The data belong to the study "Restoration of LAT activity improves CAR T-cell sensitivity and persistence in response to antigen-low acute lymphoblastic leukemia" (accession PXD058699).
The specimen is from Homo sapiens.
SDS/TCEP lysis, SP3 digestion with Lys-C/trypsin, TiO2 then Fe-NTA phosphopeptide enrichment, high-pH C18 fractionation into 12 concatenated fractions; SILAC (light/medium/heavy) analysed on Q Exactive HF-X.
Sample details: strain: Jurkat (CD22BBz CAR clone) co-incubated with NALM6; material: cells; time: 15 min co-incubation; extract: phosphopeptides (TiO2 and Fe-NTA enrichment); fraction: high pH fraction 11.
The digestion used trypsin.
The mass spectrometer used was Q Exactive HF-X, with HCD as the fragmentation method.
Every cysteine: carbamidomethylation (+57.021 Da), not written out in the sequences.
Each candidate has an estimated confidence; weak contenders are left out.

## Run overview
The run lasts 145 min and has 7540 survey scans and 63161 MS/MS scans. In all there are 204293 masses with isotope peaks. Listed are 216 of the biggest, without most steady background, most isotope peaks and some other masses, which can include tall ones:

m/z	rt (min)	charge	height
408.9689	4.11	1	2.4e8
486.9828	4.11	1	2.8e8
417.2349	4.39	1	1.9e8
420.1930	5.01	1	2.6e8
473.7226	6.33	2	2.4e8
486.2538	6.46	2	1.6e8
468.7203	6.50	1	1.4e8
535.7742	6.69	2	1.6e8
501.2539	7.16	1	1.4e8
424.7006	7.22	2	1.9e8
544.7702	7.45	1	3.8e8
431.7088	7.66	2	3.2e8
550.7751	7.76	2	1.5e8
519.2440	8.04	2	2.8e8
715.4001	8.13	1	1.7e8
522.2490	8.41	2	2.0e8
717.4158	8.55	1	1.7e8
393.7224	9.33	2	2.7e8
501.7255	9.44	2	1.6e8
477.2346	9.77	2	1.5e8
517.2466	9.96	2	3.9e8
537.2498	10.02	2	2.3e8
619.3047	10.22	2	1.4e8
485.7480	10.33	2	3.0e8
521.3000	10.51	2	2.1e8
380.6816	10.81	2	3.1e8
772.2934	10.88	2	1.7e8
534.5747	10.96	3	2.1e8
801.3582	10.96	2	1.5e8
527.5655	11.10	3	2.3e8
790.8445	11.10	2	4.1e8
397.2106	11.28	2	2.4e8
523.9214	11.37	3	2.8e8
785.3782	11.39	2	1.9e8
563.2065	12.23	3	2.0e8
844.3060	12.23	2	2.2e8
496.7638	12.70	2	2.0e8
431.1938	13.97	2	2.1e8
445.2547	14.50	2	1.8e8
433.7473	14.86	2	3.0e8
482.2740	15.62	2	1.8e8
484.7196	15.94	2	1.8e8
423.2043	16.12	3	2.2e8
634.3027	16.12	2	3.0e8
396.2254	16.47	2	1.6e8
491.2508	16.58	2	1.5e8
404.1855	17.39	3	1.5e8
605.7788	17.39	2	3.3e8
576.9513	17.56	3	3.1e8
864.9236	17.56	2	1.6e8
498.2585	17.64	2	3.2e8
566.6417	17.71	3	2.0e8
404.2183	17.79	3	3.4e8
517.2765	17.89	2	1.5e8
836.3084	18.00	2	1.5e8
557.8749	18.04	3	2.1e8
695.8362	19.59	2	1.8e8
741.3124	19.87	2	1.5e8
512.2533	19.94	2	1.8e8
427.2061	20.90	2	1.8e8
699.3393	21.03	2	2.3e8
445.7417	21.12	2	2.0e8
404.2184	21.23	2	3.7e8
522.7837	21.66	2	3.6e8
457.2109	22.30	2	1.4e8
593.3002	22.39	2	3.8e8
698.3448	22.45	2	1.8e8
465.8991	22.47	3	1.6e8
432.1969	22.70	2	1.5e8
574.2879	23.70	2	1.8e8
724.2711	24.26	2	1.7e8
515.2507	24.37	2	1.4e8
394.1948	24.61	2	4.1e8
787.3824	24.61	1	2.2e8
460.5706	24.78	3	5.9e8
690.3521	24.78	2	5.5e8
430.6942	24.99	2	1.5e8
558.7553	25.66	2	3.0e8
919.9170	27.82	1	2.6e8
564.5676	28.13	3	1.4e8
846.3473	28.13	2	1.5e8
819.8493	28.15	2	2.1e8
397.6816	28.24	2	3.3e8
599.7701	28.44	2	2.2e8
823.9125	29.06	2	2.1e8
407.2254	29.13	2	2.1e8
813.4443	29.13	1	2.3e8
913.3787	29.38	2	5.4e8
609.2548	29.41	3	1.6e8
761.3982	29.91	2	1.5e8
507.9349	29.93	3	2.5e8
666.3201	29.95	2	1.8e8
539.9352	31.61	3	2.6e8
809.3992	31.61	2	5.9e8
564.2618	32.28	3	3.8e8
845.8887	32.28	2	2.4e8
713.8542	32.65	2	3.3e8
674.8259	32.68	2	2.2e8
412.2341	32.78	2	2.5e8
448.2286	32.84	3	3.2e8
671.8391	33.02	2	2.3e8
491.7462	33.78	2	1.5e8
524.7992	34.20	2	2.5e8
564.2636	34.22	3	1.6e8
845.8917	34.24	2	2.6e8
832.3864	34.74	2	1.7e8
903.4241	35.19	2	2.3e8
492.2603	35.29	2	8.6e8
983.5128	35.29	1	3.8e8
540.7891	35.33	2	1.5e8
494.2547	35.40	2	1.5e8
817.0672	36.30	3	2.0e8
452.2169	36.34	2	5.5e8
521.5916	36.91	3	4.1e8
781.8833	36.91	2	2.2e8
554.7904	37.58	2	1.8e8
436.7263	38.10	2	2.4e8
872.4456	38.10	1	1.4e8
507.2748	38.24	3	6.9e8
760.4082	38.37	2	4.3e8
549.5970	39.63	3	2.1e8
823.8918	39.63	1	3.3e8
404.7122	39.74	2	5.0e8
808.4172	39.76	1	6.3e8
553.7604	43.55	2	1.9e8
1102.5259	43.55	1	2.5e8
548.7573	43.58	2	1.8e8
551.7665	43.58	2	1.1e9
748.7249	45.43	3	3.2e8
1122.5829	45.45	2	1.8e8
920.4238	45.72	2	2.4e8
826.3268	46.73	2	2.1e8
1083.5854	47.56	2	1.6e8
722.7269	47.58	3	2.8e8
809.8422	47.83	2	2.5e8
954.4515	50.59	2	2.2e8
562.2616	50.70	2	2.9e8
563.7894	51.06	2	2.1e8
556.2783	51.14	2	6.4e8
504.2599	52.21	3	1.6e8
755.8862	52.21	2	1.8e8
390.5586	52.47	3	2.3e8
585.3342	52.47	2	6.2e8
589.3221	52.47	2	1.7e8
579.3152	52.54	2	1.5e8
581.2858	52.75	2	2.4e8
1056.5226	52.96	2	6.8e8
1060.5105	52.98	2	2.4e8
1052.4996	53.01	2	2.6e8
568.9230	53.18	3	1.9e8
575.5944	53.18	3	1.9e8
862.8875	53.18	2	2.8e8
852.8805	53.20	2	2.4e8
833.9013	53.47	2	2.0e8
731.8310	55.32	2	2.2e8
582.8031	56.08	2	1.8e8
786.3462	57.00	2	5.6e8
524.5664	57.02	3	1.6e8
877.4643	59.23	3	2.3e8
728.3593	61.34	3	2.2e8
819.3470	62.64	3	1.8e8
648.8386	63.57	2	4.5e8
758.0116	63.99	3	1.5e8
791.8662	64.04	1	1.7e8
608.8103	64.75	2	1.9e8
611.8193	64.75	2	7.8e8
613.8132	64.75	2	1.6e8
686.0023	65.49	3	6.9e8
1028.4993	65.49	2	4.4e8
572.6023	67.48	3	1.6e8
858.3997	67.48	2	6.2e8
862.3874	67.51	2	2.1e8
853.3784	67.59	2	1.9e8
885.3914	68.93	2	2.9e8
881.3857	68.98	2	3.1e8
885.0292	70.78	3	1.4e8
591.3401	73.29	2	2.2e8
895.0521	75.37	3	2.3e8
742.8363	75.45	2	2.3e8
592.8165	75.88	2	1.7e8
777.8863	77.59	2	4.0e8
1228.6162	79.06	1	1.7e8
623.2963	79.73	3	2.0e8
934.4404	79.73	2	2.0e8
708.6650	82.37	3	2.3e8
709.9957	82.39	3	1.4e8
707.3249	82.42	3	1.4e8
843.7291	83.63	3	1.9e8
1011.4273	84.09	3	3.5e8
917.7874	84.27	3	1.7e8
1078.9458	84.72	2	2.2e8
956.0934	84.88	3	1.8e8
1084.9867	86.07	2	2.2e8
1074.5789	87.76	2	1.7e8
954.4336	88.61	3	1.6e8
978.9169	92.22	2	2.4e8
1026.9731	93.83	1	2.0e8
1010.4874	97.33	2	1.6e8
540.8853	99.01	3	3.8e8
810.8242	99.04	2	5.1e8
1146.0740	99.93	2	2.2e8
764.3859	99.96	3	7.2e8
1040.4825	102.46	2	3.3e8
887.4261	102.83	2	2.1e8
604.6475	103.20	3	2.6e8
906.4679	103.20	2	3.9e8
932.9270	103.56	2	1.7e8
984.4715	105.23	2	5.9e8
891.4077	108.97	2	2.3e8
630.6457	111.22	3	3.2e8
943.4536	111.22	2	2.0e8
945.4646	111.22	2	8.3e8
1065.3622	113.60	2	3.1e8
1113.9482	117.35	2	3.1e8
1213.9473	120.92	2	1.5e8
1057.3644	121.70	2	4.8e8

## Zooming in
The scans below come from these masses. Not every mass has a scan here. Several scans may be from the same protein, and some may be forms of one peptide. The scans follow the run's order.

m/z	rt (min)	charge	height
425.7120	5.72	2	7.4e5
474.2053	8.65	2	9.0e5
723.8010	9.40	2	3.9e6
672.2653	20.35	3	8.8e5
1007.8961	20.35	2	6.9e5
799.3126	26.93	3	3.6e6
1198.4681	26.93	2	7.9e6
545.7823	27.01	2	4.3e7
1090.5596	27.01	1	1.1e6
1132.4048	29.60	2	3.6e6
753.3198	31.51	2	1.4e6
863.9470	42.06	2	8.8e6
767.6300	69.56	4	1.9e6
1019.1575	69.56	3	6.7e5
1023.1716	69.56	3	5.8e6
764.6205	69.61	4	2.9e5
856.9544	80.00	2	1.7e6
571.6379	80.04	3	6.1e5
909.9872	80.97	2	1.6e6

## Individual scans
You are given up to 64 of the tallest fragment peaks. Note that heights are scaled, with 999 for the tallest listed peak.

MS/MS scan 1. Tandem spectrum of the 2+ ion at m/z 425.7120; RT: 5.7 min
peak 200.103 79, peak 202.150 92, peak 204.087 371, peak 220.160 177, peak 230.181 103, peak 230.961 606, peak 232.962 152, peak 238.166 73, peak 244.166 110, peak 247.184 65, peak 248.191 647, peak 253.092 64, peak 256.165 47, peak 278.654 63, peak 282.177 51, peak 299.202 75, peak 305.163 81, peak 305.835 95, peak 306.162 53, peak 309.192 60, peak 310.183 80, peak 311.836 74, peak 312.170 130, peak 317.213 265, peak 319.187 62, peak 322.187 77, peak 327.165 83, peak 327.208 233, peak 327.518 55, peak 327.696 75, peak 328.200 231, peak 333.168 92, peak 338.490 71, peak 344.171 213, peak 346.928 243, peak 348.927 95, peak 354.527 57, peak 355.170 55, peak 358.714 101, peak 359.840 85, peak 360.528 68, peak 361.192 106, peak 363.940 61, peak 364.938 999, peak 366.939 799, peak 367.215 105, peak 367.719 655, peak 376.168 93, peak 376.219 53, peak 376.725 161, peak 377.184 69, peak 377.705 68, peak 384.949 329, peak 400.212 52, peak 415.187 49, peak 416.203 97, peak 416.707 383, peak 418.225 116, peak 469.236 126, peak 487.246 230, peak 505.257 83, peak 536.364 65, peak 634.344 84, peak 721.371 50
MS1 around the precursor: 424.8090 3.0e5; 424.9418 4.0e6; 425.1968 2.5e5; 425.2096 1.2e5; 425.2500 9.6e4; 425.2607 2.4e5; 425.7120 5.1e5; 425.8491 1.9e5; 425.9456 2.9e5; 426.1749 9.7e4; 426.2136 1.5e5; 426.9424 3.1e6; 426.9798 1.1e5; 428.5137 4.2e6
Assigned peaks: 230.18 = y2-H2O; 248.19 = y2; 317.21 = y3-H3PO4; 361.19 = y6^2; 376.73 = precursor-H3PO4^2; 415.19 = y3; 416.71 = precursor-H2O^2; 418.23 = b4-H2O; 505.26 = b5-H3PO4; 536.36 = y5-H3PO4; 634.34 = y5; 721.37 = y6
Matches:
  ESSK(+4.03)S(+79.97)PK(+4.03) (very strong)
Source protein: Rho guanine nucleotide exchange factor 6 (ARHGEF6, Q15052)

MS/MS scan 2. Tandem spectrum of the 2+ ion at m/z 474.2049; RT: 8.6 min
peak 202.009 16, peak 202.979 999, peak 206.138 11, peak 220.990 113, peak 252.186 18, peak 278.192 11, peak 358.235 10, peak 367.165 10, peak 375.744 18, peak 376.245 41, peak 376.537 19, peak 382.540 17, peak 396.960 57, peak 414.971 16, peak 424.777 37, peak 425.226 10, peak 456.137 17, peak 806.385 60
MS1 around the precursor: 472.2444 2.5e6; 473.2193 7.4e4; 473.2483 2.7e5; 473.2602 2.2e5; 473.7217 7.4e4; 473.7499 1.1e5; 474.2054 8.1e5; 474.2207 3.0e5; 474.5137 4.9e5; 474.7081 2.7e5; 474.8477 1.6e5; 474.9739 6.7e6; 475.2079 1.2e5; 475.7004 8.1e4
Assigned peaks: no ion series assigned
Matches: none found

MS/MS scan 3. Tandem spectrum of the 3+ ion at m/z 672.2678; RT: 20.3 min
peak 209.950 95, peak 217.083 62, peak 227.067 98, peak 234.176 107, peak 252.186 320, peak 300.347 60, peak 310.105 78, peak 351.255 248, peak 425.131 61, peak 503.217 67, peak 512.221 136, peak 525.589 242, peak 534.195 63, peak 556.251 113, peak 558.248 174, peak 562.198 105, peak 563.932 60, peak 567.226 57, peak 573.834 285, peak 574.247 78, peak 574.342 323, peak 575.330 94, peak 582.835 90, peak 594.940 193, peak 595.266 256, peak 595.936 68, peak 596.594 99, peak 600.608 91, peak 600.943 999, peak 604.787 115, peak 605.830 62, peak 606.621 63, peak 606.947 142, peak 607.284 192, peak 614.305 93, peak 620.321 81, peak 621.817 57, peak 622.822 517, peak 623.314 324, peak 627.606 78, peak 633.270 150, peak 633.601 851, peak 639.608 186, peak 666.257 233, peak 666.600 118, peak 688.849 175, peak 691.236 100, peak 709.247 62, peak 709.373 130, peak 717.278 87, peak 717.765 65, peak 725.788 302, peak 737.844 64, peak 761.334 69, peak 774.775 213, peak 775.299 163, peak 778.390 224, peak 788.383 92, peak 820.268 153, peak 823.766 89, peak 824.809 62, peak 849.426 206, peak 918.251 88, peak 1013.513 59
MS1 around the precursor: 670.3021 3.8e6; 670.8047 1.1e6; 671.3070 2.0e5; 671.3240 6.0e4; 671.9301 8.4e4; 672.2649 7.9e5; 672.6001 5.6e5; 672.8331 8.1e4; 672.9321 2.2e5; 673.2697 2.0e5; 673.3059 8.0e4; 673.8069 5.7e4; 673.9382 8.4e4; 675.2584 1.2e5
Assigned peaks: 217.08 = a2; 227.07 = b2-H2O; 234.18 = y2-H2O; 252.19 = y2; 351.26 = y3; 604.79 = y10^2; 620.32 = y11-H3PO4^2; 639.61 = precursor-H3PO4^3; 666.26 = precursor-H2O^3; 688.85 = y12-H3PO4^2; 709.25 = b6-H3PO4; 709.37 = y6; 737.84 = y12^2; 778.39 = y7-H3PO4; 823.77 = b13-H2O^2; 849.43 = y8-H3PO4; 918.25 = b7-H2O
Matches:
  EDT(+79.97)DHEEK(+4.03)AS(+79.97)NEDVTK(+4.03) (very strong)
Source protein: PC4 and SFRS1-interacting protein (PSIP1, O75475)

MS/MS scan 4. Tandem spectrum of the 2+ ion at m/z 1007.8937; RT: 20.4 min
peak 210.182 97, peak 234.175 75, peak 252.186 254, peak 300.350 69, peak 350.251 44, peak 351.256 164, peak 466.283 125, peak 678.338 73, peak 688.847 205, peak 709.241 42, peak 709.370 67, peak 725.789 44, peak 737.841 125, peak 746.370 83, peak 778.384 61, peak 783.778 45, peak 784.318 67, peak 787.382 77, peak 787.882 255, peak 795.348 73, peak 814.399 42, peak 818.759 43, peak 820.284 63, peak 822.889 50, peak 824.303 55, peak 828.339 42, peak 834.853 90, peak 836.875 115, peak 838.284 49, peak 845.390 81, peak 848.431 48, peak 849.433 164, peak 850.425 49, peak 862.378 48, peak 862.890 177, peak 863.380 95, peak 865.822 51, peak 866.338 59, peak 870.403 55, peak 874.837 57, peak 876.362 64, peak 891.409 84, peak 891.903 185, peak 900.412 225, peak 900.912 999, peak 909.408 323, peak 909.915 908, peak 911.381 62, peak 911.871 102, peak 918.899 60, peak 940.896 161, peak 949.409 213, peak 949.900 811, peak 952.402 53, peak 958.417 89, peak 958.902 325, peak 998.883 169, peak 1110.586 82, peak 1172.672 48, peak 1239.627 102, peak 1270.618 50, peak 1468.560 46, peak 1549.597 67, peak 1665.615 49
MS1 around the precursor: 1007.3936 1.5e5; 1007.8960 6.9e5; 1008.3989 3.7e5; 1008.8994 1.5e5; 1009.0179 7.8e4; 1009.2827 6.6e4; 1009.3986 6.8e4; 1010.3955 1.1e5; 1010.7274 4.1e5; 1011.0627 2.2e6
Same neutral mass as scan 3, in a different charge state and at about the same time. Shared peaks include scan 3's y2, y3, y6 and y12^2.
Assigned peaks: 234.18 = y2-H2O; 252.19 = y2; 351.26 = y3; 466.28 = y4; 688.85 = y12-H3PO4^2; 709.24 = b6-H3PO4; 709.37 = y6; 737.84 = y12^2; 746.37 = y13-H3PO4^2; 778.38 = y7-H3PO4; 783.78 = b13-H3PO4^2; 795.35 = y13^2; 836.88 = y14-H3PO4^2; 838.28 = b7-H3PO4; 849.43 = y8-H3PO4; 876.36 = y7; 958.90 = precursor-H3PO4^2; 998.88 = precursor-H2O^2; 1110.59 = y10-H3PO4; 1239.63 = y11-H3PO4; 1665.62 = b14-H3PO4
Matches:
  EDT(+79.97)DHEEK(+4.03)AS(+79.97)NEDVTK(+4.03) (very strong)
Source protein: PC4 and SFRS1-interacting protein (PSIP1, O75475)

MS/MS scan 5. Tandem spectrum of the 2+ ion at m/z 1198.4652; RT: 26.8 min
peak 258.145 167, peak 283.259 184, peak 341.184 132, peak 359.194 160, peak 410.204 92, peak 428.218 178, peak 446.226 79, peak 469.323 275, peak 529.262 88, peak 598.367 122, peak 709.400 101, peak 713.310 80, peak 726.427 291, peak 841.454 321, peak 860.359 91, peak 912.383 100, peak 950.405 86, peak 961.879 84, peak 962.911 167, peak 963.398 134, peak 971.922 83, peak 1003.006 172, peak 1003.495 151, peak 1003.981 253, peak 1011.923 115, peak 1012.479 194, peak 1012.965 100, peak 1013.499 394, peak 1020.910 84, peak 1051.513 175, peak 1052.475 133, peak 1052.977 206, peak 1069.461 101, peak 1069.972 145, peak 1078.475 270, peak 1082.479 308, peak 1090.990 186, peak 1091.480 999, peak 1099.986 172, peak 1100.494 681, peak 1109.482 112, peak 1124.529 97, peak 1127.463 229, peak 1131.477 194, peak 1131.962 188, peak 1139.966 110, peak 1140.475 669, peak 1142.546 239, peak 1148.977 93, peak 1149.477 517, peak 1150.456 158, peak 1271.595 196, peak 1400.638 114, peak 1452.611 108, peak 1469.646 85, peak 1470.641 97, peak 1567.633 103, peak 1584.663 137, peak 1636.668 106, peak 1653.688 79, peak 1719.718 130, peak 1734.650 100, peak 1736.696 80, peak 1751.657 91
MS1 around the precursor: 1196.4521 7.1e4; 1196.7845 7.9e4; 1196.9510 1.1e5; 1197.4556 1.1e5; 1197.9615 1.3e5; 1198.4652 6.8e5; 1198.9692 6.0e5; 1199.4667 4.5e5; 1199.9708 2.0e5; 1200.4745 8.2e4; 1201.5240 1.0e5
Assigned peaks: 258.15 = b3; 283.26 = y2; 341.18 = b4-H2O; 359.19 = b4; 428.22 = b5-H2O; 446.23 = b5; 469.32 = y4; 529.26 = b6-H2O; 598.37 = y5; 709.40 = y6-NH3; 726.43 = y6; 841.45 = y7; 1013.50 = y9; 1020.91 = y18-H3PO4^2; 1124.53 = y10-H2O; 1142.55 = y10; 1149.48 = precursor-H3PO4^2; 1271.60 = y11; 1400.64 = y12; 1469.65 = y13-H3PO4; 1470.64 = y13-H3PO4 M+1; 1567.63 = y13
Matches:
  TGVTSTS(+79.97)DS(+79.97)EEEGDDQEGEK(+4.03)K(+4.03) (moderate)
  TGVTST(+79.97)SDS(+79.97)EEEGDDQEGEK(+4.03)K(+4.03) (very weak)
  TGVTS(+79.97)TSDS(+79.97)EEEGDDQEGEK(+4.03)K(+4.03) (very weak)
Source protein: PC4 and SFRS1-interacting protein (PSIP1, O75475)

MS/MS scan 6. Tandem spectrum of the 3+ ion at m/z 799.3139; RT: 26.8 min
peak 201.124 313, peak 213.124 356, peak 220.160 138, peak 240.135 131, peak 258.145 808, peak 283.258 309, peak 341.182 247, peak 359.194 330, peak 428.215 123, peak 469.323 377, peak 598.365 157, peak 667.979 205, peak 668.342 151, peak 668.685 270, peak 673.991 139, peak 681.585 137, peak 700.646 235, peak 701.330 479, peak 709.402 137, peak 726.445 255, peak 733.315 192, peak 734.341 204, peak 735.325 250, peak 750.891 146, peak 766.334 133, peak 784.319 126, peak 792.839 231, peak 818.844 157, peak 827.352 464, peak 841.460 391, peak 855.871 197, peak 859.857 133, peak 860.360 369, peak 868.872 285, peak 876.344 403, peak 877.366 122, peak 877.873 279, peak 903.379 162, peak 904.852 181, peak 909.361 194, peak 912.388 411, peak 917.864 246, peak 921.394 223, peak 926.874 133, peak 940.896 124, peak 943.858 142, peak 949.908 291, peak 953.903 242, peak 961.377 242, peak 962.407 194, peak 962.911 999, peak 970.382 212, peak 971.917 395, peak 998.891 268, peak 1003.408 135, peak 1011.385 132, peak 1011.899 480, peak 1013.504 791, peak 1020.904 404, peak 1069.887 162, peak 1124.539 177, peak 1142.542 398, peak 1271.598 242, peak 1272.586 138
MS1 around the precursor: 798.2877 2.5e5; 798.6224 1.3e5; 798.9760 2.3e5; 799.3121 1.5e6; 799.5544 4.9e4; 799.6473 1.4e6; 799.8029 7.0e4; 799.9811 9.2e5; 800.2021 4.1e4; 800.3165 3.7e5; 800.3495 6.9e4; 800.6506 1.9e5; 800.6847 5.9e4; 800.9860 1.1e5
Assigned peaks: 240.14 = b3-H2O; 258.15 = b3; 283.26 = y2; 341.18 = b4-H2O; 359.19 = b4; 428.22 = b5-H2O; 469.32 = y4; 598.37 = y5; 709.40 = y6-NH3; 735.33 = y13-H3PO4^2; 784.32 = y13^2; 792.84 = y14-H3PO4^2; 841.46 = y7; 876.34 = y15-H3PO4^2; 926.87 = y16-H3PO4^2; 970.38 = y17-H3PO4^2; 1013.50 = y9; 1020.90 = y18-H3PO4^2; 1069.89 = y18^2; 1124.54 = y10-H2O; 1142.54 = y10; 1271.60 = y11
Matches:
  TGVTSTS(+79.97)DS(+79.97)EEEGDDQEGEK(+4.03)K(+4.03) (strong)
Source protein: PC4 and SFRS1-interacting protein (PSIP1, O75475)

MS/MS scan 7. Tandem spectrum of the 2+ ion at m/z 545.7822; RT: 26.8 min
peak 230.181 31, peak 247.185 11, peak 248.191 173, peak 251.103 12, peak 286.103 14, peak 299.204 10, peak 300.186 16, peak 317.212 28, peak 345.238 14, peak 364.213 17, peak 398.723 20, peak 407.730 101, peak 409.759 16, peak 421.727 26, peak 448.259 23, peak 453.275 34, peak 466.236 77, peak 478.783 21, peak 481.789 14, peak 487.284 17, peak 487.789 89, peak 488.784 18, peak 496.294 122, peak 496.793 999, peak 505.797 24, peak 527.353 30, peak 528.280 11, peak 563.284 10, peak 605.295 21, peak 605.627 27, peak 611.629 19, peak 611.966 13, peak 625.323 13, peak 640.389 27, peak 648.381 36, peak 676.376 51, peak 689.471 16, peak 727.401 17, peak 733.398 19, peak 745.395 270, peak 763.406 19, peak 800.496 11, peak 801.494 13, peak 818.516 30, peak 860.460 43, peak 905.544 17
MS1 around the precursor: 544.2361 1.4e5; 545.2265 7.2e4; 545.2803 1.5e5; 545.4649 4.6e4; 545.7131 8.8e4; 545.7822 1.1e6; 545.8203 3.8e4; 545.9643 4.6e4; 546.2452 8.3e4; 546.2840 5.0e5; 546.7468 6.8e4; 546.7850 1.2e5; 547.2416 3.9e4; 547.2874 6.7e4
Assigned peaks: 230.18 = y2-H2O; 248.19 = y2; 286.10 = b3-H2O; 317.21 = y3-H3PO4; 345.24 = y6-H3PO4^2; 409.76 = y7-H3PO4^2; 421.73 = b8-H3PO4^2; 453.28 = y8-H3PO4^2; 466.24 = b4; 496.79 = precursor-H3PO4^2; 527.35 = y5-H3PO4; 528.28 = y4; 563.28 = b5; 625.32 = y5; 648.38 = a6; 676.38 = b6; 689.47 = y6-H3PO4; 745.40 = b7-H3PO4; 818.52 = y7-H3PO4; 905.54 = y8-H3PO4
Matches:
  SSER(+6.02)PLS(+79.97)PK(+4.03) (very strong)
Source protein: Rho guanine nucleotide exchange factor 6 (ARHGEF6, Q15052)

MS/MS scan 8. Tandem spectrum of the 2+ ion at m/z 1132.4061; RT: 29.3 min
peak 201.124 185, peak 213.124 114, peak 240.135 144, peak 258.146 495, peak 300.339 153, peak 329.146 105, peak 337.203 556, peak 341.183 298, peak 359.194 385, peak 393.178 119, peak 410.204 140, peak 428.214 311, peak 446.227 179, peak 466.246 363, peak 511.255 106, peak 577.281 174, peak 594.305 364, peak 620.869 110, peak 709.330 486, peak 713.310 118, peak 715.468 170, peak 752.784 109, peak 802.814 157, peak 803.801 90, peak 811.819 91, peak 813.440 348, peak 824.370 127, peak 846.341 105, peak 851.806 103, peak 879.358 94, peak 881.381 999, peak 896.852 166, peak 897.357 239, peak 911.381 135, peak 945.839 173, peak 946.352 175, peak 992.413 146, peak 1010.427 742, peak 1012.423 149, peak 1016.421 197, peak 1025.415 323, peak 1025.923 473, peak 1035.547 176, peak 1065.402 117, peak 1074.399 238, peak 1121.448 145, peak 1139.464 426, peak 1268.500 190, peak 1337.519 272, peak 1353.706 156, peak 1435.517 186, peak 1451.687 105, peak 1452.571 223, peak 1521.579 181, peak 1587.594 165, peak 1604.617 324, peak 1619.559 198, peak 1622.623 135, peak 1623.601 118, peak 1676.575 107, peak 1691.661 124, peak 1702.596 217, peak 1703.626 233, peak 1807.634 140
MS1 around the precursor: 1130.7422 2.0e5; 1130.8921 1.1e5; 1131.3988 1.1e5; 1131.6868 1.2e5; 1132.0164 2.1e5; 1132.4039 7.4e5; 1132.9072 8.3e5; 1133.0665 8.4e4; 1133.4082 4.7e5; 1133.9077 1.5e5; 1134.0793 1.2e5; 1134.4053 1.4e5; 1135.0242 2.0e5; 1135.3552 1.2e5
Compared with scan 6, the neutral mass is about 132.12 Da lighter. The peaks in common include that scan's b3 and b4. Moved by the same mass: that scan's y4 to 337.20 (y3 here), y5 to 466.25 (y4 here), y7 to 709.33 (y6 here), y9 to 881.38 (y8 here), y10 to 1010.43 (y9 here).
Assigned peaks: 201.12 = internal-VT; 240.14 = b3-H2O; 258.15 = b3; 337.20 = y3; 341.18 = b4-H2O; 359.19 = b4; 428.21 = b5-H2O; 446.23 = b5; 466.25 = y4; 577.28 = y5-NH3; 594.31 = y5; 709.33 = y6; 824.37 = y7; 881.38 = y8; 992.41 = y9-H2O; 1010.43 = y9; 1121.45 = y10-H2O; 1139.46 = y10; 1268.50 = y11; 1337.52 = y12-H3PO4; 1435.52 = y12; 1452.57 = y13-H3PO4; 1619.56 = y14-H3PO4; 1807.63 = y16-H3PO4
Matches:
  TGVTSTS(+79.97)DS(+79.97)EEEGDDQEGEK(+4.03) (strong)
  TGVTST(+79.97)SDS(+79.97)EEEGDDQEGEK(+4.03) (very weak)
Source protein: PC4 and SFRS1-interacting protein (PSIP1, O75475)

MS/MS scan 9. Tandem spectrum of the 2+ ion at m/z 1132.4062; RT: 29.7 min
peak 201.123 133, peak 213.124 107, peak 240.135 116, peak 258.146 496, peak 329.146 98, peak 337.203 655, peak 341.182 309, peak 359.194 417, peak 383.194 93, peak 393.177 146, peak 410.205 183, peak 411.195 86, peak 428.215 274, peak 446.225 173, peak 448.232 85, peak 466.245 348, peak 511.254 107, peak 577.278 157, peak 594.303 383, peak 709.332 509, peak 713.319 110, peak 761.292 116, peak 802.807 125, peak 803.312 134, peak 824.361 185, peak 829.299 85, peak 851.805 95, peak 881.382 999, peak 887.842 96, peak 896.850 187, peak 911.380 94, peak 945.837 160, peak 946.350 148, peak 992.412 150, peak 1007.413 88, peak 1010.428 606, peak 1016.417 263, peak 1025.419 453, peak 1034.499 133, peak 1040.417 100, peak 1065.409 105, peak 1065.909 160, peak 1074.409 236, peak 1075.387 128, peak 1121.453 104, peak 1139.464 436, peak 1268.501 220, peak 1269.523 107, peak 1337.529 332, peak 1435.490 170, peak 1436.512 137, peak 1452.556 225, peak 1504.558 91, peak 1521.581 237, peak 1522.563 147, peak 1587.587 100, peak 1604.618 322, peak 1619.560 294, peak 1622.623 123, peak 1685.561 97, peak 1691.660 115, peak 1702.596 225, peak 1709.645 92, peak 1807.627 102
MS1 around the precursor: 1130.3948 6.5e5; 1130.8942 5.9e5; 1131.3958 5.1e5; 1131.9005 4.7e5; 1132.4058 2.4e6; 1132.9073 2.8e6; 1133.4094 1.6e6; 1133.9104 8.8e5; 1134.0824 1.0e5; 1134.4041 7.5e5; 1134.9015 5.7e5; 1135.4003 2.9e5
Same precursor as scan 8 and at about the same time. Recurring here: scan 8's y4, y5, y6, y7, y8, y9, y10 and y11.
Assigned peaks: 201.12 = internal-VT; 240.14 = b3-H2O; 258.15 = b3; 337.20 = y3; 341.18 = b4-H2O; 359.19 = b4; 428.22 = b5-H2O; 446.23 = b5; 448.23 = y4-H2O; 466.25 = y4; 577.28 = y5-NH3; 594.30 = y5; 709.33 = y6; 824.36 = y7; 829.30 = b8; 881.38 = y8; 992.41 = y9-H2O; 1010.43 = y9; 1121.45 = y10-H2O; 1139.46 = y10; 1268.50 = y11; 1337.53 = y12-H3PO4; 1452.56 = y13-H3PO4; 1619.56 = y14-H3PO4; 1807.63 = y16-H3PO4
Matches:
  TGVTSTS(+79.97)DS(+79.97)EEEGDDQEGEK(+4.03) (moderate)
  TGVTST(+79.97)SDS(+79.97)EEEGDDQEGEK(+4.03) (very weak)
Source protein: PC4 and SFRS1-interacting protein (PSIP1, O75475)

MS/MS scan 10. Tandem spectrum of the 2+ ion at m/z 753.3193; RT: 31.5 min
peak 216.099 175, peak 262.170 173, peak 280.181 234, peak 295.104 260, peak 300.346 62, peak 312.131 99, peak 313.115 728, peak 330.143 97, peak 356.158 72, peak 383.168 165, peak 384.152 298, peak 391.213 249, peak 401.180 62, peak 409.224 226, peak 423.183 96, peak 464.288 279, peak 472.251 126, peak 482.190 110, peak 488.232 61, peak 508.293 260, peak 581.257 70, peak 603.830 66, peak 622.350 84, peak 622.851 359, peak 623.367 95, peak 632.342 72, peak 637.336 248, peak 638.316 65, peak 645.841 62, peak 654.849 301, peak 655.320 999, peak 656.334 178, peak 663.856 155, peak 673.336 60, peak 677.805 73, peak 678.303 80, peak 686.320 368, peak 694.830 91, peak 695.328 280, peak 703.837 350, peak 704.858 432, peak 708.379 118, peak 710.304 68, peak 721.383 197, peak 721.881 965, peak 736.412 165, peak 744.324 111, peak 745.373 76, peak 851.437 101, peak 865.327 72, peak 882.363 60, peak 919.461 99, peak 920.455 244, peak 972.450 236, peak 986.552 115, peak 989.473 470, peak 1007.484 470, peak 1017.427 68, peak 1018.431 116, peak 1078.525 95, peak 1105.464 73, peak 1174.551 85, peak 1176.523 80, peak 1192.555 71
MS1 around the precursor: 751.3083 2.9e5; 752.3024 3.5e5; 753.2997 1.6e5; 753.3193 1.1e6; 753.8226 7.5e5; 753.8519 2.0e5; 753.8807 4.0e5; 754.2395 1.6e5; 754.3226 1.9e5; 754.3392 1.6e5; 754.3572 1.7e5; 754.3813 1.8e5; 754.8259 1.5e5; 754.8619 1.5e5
Assigned peaks: 216.10 = b2; 262.17 = y2-H2O; 280.18 = y2; 312.13 = b3-H2O; 313.12 = b3-NH3; 330.14 = b3; 383.17 = b4-H2O; 384.15 = b4-NH3; 391.21 = y3-H2O; 401.18 = b4; 409.22 = y3; 508.29 = y4; 637.34 = y5; 736.41 = y6; 744.32 = precursor-H2O^2; 851.44 = y7; 920.46 = y8-H3PO4; 1007.48 = y9-H3PO4; 1018.43 = y8; 1078.53 = y10-H3PO4; 1105.46 = y9
Matches:
  QSNASS(+79.97)DVEVEEK(+4.03) (very strong)
Source protein: PC4 and SFRS1-interacting protein (PSIP1, O75475)

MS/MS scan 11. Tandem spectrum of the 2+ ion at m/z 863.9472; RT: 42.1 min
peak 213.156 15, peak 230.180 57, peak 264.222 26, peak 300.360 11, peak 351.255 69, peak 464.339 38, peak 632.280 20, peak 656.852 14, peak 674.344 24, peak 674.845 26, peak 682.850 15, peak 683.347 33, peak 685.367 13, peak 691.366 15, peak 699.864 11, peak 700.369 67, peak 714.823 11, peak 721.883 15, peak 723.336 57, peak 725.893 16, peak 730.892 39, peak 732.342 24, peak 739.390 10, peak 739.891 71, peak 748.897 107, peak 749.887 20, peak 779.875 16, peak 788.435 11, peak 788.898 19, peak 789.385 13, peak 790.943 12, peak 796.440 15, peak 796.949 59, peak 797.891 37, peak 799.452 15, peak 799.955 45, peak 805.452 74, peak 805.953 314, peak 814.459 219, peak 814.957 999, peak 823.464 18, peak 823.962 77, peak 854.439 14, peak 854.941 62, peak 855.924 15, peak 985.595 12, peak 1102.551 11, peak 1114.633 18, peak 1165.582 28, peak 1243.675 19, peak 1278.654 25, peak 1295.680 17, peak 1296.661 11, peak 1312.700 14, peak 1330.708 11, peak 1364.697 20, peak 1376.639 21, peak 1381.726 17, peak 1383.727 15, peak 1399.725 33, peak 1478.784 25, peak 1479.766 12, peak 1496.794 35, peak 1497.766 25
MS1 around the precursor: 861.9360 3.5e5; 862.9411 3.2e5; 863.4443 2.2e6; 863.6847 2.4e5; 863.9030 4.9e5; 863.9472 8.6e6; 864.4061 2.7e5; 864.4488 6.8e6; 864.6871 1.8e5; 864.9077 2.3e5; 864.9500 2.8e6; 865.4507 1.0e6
Assigned peaks: 213.16 = b2-NH3; 230.18 = b2; 264.22 = y2; 351.26 = y3; 464.34 = y4; 632.28 = b10^2; 656.85 = y11-H3PO4^2; 683.35 = b12-H3PO4^2; 700.37 = y12-H3PO4^2; 723.34 = b12-H2O^2; 732.34 = b12^2; 739.89 = b13-H3PO4^2; 748.90 = y13-H3PO4^2; 779.88 = b13-H2O^2; 797.89 = y13^2; 805.45 = y7-H2O; 814.96 = precursor-H3PO4^2; 823.46 = y7; 854.94 = precursor-H2O^2; 985.60 = y8; 1114.63 = y9; 1165.58 = b10-H3PO4; 1243.68 = y10; 1278.65 = b11-H3PO4; 1312.70 = y11-H3PO4; 1376.64 = b11; 1399.73 = y12-H3PO4; 1478.78 = b13-H3PO4; 1496.79 = y13-H3PO4
Matches:
  K(+4.03)PSS(+79.97)EER(+6.02)ETEISLK(+4.03) (weak)
  K(+4.03)PS(+79.97)SEER(+6.02)ETEISLK(+4.03) (weak)
Source protein: PC4 and SFRS1-interacting protein (PSIP1, O75475)

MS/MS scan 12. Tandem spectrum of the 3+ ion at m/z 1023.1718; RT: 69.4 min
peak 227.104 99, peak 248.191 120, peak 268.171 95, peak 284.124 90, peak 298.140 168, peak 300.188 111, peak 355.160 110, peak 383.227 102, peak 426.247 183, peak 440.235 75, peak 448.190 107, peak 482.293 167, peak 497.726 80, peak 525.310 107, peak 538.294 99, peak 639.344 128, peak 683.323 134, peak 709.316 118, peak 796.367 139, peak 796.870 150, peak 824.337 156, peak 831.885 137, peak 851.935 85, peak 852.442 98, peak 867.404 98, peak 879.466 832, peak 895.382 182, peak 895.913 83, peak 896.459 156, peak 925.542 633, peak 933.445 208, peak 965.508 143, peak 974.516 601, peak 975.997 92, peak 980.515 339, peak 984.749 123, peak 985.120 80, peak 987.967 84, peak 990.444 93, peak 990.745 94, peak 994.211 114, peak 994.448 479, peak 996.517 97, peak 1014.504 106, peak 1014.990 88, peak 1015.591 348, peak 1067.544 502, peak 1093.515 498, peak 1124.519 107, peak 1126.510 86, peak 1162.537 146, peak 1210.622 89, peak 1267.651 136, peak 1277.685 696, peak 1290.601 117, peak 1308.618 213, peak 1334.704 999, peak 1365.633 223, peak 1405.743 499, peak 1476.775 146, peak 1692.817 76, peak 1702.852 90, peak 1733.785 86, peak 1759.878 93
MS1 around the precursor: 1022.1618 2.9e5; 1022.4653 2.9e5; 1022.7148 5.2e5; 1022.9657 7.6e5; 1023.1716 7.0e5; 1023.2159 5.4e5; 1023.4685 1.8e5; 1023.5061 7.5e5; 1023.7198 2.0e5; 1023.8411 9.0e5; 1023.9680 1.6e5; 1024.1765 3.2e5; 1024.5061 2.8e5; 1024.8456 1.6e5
Assigned peaks: 227.10 = internal-PE; 268.17 = y2; 284.12 = internal-GPE; 298.14 = internal-PEA; 300.19 = b2; 355.16 = b5^2; 383.23 = b3-H3PO4; 426.25 = y4; 440.24 = y8^2; 448.19 = b7^2; 482.29 = b4-H3PO4; 497.73 = b8^2; 525.31 = y5; 639.34 = y12^2; 683.32 = b12^2; 709.32 = b5; 796.37 = b14^2; 796.87 = b14^2 M+1; 824.34 = b6; 831.89 = b15^2; 851.94 = y17^2; 852.44 = y17^2 M+1; 867.40 = b16^2; 879.47 = y8; 895.38 = b7; 895.91 = b17^2; 896.46 = b8-H3PO4; 980.52 = y9; 994.45 = b8; 1067.54 = y10; 1093.52 = b9; 1162.54 = b10-H2O; 1210.62 = b11-H3PO4; 1267.65 = b12-H3PO4; 1277.69 = y12; 1290.60 = b11-H2O; 1308.62 = b11; 1334.70 = y13; 1365.63 = b12; 1405.74 = y14; 1476.78 = y15; 1702.85 = y17; 1733.79 = b16; 1759.88 = y18
Matches:
  R(+6.02)HT(+79.97)VEDAVVSQGPEAAGPLSTPQEVSASR(+6.02) (very strong)
Source protein: Ankyrin repeat domain-containing protein 27 (ANKRD27, Q96NW4)

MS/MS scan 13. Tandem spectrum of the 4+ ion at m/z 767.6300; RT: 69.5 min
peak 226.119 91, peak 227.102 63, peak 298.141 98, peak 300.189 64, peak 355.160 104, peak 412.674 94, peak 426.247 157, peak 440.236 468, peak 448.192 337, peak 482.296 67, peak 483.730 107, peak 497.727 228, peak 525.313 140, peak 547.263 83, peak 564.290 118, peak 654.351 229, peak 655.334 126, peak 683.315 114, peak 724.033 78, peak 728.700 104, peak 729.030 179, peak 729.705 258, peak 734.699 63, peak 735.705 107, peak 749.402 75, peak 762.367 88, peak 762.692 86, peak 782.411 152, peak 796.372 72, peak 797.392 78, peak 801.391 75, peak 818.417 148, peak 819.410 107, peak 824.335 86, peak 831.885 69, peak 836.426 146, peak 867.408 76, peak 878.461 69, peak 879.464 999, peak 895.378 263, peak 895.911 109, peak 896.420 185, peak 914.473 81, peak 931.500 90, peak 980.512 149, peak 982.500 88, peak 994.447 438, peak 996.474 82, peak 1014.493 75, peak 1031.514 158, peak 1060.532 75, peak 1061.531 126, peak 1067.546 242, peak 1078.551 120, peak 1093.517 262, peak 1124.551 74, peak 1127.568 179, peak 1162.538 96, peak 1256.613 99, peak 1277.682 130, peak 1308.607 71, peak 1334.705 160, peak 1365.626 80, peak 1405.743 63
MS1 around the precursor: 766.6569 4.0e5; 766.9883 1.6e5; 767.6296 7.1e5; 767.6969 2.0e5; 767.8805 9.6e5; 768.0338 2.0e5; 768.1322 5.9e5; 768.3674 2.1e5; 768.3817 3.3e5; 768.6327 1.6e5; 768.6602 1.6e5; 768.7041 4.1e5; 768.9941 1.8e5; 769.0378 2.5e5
Same neutral mass as scan 12, in a different charge state and at about the same time. The peaks in common include that scan's y5, y8, y8^2, y9, y10, y12, y13 and y14.
Assigned peaks: 226.12 = internal-PQ; 227.10 = internal-PE; 298.14 = internal-PEA; 300.19 = b2; 355.16 = b5^2; 412.67 = b6^2; 440.24 = y8^2; 448.19 = b7^2; 482.30 = b4-H3PO4; 497.73 = b8^2; 525.31 = y5; 547.26 = b9^2; 654.35 = y6; 683.32 = b12^2; 782.41 = y7; 796.37 = b14^2; 818.42 = b16-H3PO4^2; 824.34 = b6; 831.89 = b15^2; 867.41 = b16^2; 879.46 = y8; 895.38 = b7; 895.91 = b17^2; 896.42 = b17^2 M+1; 980.51 = y9; 994.45 = b8; 1067.55 = y10; 1078.55 = y22-NH3^2; 1093.52 = b9; 1162.54 = b10-H2O; 1277.68 = y12; 1308.61 = b11; 1334.71 = y13; 1365.63 = b12; 1405.74 = y14
Matches:
  R(+6.02)HT(+79.97)VEDAVVSQGPEAAGPLSTPQEVSASR(+6.02) (very strong)
Source protein: Ankyrin repeat domain-containing protein 27 (ANKRD27, Q96NW4)

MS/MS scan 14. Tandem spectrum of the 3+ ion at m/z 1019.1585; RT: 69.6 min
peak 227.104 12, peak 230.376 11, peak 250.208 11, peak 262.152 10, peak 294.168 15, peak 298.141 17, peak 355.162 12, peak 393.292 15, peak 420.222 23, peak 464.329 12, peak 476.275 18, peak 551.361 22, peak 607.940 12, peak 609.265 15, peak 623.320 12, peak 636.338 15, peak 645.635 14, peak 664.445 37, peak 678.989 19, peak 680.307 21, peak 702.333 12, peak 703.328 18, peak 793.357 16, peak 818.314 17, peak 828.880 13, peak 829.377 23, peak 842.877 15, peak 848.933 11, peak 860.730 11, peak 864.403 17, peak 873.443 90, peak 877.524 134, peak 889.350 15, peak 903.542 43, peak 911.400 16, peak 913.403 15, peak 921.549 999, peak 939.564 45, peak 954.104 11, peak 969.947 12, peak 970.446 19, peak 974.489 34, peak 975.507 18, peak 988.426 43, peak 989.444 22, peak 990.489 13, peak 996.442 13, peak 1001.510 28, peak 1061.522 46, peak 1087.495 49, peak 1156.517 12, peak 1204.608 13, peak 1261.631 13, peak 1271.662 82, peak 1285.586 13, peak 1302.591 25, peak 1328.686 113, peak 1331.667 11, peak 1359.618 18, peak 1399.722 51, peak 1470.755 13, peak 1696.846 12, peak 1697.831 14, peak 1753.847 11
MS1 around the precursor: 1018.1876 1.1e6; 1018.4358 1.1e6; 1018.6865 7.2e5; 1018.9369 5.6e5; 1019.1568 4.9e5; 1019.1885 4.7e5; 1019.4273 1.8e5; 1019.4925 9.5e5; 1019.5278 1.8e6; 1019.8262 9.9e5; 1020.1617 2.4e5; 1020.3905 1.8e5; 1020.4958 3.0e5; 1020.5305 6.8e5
Assigned peaks: 262.15 = y2; 294.17 = b2; 298.14 = internal-PEA; 355.16 = internal-PQE; 420.22 = y4; 476.28 = b4-H3PO4; 636.34 = y12^2; 680.31 = b12^2; 793.36 = b14^2; 818.31 = b6; 828.88 = b15^2; 829.38 = b15^2 M+1; 848.93 = y17^2; 864.40 = b16^2; 873.44 = y8; 889.35 = b7; 974.49 = y9; 988.43 = b8; 989.44 = b19-NH3^2; 1061.52 = y10; 1087.50 = b9; 1156.52 = b10-H2O; 1204.61 = b11-H3PO4; 1261.63 = b12-H3PO4; 1271.66 = y12; 1302.59 = b11; 1328.69 = y13; 1359.62 = b12; 1399.72 = y14; 1470.76 = y15; 1696.85 = y17; 1753.85 = y18
Matches:
  RHT(+79.97)VEDAVVSQGPEAAGPLSTPQEVSASR (very strong)
Source protein: Ankyrin repeat domain-containing protein 27 (ANKRD27, Q96NW4)

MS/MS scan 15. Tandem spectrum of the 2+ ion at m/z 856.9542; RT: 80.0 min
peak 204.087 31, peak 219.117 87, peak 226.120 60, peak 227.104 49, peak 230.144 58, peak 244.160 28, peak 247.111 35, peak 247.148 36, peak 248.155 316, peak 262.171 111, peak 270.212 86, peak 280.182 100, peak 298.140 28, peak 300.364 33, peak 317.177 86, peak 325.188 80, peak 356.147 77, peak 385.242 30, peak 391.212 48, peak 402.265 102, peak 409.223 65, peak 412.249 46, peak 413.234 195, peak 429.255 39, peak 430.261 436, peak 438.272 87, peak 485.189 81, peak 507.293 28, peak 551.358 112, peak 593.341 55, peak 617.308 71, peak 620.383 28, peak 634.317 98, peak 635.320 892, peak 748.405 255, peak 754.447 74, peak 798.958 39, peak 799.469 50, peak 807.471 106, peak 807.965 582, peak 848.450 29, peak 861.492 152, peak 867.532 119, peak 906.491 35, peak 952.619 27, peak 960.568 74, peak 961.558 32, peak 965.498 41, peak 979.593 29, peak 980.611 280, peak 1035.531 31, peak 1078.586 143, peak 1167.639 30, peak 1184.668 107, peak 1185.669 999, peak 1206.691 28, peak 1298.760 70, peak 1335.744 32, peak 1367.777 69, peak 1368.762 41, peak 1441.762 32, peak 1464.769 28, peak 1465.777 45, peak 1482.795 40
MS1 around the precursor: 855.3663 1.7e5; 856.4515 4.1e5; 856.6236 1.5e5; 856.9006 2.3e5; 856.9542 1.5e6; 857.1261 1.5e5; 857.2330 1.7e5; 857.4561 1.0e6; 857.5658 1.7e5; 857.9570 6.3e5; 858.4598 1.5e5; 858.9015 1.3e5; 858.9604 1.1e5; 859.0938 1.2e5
Assigned peaks: 226.12 = internal-PQ; 227.10 = internal-PE; 230.14 = b2-H2O; 248.16 = b2; 262.17 = y2-H2O; 280.18 = y2; 317.18 = b3-H3PO4; 325.19 = internal-PQV; 356.15 = internal-PEE; 391.21 = y3-H2O; 409.22 = y3; 430.26 = b4-H3PO4; 438.27 = internal-IPQV; 485.19 = internal-PEEE; 551.36 = internal-PQVLL; 593.34 = y10^2; 617.31 = y5-H2O; 635.32 = y5; 748.41 = y6; 754.45 = b7-H3PO4; 807.97 = precursor-H3PO4^2; 848.45 = precursor-NH3^2; 861.49 = y7; 867.53 = b8-H3PO4; 960.57 = y8; 965.50 = b8; 980.61 = b9-H3PO4; 1078.59 = b9; 1167.64 = y10-H2O; 1185.67 = y10; 1206.69 = b11-H3PO4; 1298.76 = y11; 1335.74 = b12-H3PO4; 1367.78 = y12-H3PO4; 1464.77 = b13-H3PO4; 1465.78 = y12; 1482.80 = y13-H3PO4
Matches:
  K(+4.03)DS(+79.97)IPQVLLPEEEK(+4.03) (very strong)
Source protein: Rho guanine nucleotide exchange factor 6 (ARHGEF6, Q15052)

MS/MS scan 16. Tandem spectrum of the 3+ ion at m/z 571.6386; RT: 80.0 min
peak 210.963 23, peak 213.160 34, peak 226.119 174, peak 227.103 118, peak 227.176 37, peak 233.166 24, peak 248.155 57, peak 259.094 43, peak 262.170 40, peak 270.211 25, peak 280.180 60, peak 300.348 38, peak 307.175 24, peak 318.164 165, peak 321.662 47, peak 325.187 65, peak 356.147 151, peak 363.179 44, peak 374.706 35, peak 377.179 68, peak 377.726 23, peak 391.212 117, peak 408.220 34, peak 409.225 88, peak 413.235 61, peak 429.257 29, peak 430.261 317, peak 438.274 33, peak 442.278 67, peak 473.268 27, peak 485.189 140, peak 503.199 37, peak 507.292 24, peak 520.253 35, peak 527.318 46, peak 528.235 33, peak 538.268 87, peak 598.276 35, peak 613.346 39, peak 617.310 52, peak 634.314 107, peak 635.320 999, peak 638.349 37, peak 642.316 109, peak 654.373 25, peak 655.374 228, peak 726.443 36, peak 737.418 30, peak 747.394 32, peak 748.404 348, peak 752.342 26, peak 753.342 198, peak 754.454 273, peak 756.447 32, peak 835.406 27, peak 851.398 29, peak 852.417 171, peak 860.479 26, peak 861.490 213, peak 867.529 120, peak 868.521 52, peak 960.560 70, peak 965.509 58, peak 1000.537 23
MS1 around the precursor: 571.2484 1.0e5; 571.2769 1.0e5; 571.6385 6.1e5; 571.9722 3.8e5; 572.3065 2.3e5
Same neutral mass as scan 15, at another charge and at about the same time. Shared peaks include scan 15's b2, b8, y2, y3, y5, y6, y7 and y8.
Assigned peaks: 213.16 = internal-VL; 226.12 = internal-PQ; 227.10 = internal-PE; 227.18 = internal-LL; 248.16 = b2; 259.09 = internal-EE; 262.17 = y2-H2O; 280.18 = y2; 318.16 = y5^2; 325.19 = internal-PQV; 356.15 = internal-PEE; 374.71 = y6^2; 377.18 = b6^2; 377.73 = b7-H3PO4^2; 391.21 = y3-H2O; 409.23 = y3; 430.26 = b4-H3PO4; 438.27 = internal-IPQV; 485.19 = internal-PEEE; 520.25 = y4-H2O; 527.32 = b5-H3PO4; 528.24 = b4; 538.27 = y4; 617.31 = y5-H2O; 635.32 = y5; 655.37 = b6-H3PO4; 748.40 = y6; 852.42 = b7; 861.49 = y7; 867.53 = b8-H3PO4; 960.56 = y8; 965.51 = b8
Matches:
  K(+4.03)DS(+79.97)IPQVLLPEEEK(+4.03) (very strong)
Source protein: Rho guanine nucleotide exchange factor 6 (ARHGEF6, Q15052)

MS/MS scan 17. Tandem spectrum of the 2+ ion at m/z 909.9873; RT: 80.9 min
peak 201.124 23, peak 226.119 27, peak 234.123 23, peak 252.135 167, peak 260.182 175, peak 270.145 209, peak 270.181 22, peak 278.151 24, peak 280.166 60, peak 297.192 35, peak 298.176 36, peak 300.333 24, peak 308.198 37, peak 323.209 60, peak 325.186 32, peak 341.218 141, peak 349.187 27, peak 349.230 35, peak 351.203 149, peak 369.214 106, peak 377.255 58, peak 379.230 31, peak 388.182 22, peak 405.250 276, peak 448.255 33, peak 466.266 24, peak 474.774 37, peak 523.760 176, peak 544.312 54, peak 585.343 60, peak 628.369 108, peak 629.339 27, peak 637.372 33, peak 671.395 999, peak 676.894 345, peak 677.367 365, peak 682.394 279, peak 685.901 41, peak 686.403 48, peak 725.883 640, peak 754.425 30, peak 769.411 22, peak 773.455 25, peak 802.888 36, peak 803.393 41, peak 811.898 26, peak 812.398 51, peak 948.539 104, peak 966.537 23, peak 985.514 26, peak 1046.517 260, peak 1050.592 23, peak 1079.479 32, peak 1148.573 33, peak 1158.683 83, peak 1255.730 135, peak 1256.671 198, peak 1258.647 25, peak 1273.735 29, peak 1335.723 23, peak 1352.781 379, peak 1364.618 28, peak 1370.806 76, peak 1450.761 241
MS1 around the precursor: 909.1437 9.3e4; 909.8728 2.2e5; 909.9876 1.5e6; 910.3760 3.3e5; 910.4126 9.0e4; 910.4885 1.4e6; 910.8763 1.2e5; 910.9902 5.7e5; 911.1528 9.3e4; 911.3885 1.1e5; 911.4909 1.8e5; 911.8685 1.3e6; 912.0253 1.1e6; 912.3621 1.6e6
Assigned peaks: 201.12 = internal-TV; 226.12 = internal-PQ; 252.14 = b3-H2O; 270.15 = b3; 280.17 = internal-PTV-H2O; 298.18 = internal-PTV; 308.20 = internal-PPL; 341.22 = a4; 349.23 = y3; 351.20 = b4-H2O; 369.21 = b4; 405.25 = internal-PPPL; 448.26 = b5-H2O; 466.27 = b5; 474.77 = y9-H3PO4^2; 523.76 = y9^2; 628.37 = y12-H3PO4^2; 671.40 = y6; 676.89 = y13-H3PO4^2; 725.88 = y13^2; 754.43 = y7-H3PO4; 773.46 = b8; 948.54 = y9-H3PO4; 1046.52 = y9; 1050.59 = b11-H3PO4; 1148.57 = b11; 1158.68 = y11-H3PO4; 1255.73 = y12-H3PO4; 1352.78 = y13-H3PO4; 1450.76 = y13
Matches:
  APTVPPPLPPT(+79.97)PPQPAR(+6.02) (very strong)
Source protein: SH3 domain-binding protein 1 (SH3BP1, Q9Y3L3)

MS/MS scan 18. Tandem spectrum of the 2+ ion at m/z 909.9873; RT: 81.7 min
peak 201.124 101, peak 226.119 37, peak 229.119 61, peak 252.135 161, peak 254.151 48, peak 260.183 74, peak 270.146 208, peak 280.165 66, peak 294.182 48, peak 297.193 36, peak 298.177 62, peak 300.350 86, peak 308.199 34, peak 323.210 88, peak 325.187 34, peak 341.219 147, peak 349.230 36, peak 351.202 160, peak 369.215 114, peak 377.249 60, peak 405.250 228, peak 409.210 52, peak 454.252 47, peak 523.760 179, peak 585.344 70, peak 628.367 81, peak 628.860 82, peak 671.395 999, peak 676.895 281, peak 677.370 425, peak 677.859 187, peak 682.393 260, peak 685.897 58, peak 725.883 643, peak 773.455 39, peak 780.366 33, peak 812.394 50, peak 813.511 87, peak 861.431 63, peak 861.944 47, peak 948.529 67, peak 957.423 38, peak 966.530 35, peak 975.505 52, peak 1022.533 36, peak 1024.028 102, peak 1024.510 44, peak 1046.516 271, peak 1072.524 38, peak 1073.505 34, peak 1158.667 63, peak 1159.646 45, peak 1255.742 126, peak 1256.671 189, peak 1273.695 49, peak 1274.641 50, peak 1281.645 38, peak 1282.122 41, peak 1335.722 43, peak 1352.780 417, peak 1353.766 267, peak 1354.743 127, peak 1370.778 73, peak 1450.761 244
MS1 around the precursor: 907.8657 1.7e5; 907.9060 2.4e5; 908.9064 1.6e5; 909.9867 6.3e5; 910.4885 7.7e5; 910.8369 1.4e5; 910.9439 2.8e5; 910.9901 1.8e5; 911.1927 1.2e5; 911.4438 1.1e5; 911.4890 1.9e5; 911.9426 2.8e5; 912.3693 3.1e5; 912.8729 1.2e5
Same precursor as scan 17. The peaks in common include that scan's b4, b8, y3, y6, y9, y9^2, y13 and y13^2.
Assigned peaks: 201.12 = internal-TV; 226.12 = internal-PQ; 252.14 = b3-H2O; 270.15 = b3; 280.17 = internal-PTV-H2O; 294.18 = internal-VPP; 298.18 = internal-PTV; 308.20 = internal-PPL; 341.22 = a4; 349.23 = y3; 351.20 = b4-H2O; 369.22 = b4; 405.25 = internal-PPPL; 523.76 = y9^2; 628.37 = y12-H3PO4^2; 671.40 = y6; 676.90 = y13-H3PO4^2; 725.88 = y13^2; 773.46 = b8; 1046.52 = y9; 1158.67 = y11-H3PO4; 1352.78 = y13-H3PO4; 1450.76 = y13
Matches:
  APTVPPPLPPT(+79.97)PPQPAR(+6.02) (strong)
Source protein: SH3 domain-binding protein 1 (SH3BP1, Q9Y3L3)

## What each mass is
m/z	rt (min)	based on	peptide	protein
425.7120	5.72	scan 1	ESSK(+4.03)S(+79.97)PK(+4.03)	ARHGEF6
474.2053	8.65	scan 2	unlabelled	-
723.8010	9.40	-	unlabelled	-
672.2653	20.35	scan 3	EDT(+79.97)DHEEK(+4.03)AS(+79.97)NEDVTK(+4.03)	PSIP1
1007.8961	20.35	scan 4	EDT(+79.97)DHEEK(+4.03)AS(+79.97)NEDVTK(+4.03)	PSIP1
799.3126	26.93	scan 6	TGVTSTS(+79.97)DS(+79.97)EEEGDDQEGEK(+4.03)K(+4.03)	PSIP1
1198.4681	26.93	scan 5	TGVTSTS(+79.97)DS(+79.97)EEEGDDQEGEK(+4.03)K(+4.03) (site uncertain)	PSIP1
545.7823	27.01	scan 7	SSER(+6.02)PLS(+79.97)PK(+4.03)	ARHGEF6
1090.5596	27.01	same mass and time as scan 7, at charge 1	SSER(+6.02)PLS(+79.97)PK(+4.03)	ARHGEF6
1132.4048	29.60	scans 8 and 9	TGVTSTS(+79.97)DS(+79.97)EEEGDDQEGEK(+4.03) (site uncertain)	PSIP1
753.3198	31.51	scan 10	QSNASS(+79.97)DVEVEEK(+4.03)	PSIP1
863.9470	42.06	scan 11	K(+4.03)PSS(+79.97)EER(+6.02)ETEISLK(+4.03) (site uncertain)	PSIP1
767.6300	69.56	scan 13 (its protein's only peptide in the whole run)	R(+6.02)HT(+79.97)VEDAVVSQGPEAAGPLSTPQEVSASR(+6.02)	ANKRD27 (rests on one peptide)
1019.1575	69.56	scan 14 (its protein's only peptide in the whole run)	RHT(+79.97)VEDAVVSQGPEAAGPLSTPQEVSASR	ANKRD27 (rests on one peptide)
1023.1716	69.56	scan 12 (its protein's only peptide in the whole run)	R(+6.02)HT(+79.97)VEDAVVSQGPEAAGPLSTPQEVSASR(+6.02)	ANKRD27 (rests on one peptide)
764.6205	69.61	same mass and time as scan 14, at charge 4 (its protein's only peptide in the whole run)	RHT(+79.97)VEDAVVSQGPEAAGPLSTPQEVSASR	ANKRD27 (rests on one peptide)
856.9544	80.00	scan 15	K(+4.03)DS(+79.97)IPQVLLPEEEK(+4.03)	ARHGEF6
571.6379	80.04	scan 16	K(+4.03)DS(+79.97)IPQVLLPEEEK(+4.03)	ARHGEF6
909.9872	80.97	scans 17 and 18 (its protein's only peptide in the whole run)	APTVPPPLPPT(+79.97)PPQPAR(+6.02)	SH3BP1 (rests on one peptide)

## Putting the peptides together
- Scans 1, 7, 15 and 16: 3 peptides of Rho guanine nucleotide exchange factor 6 (ARHGEF6, Q15052). These scans cover residues 219-227, 618-624 and 682-695 of its 776 residues.
- Scans 3, 4, 5, 6, 8, 9, 10 and 11: 5 peptides of PC4 and SFRS1-interacting protein (PSIP1, O75475). These scans cover residues 101-113, 120-135, 267-287 and 511-524 of its 530 residues.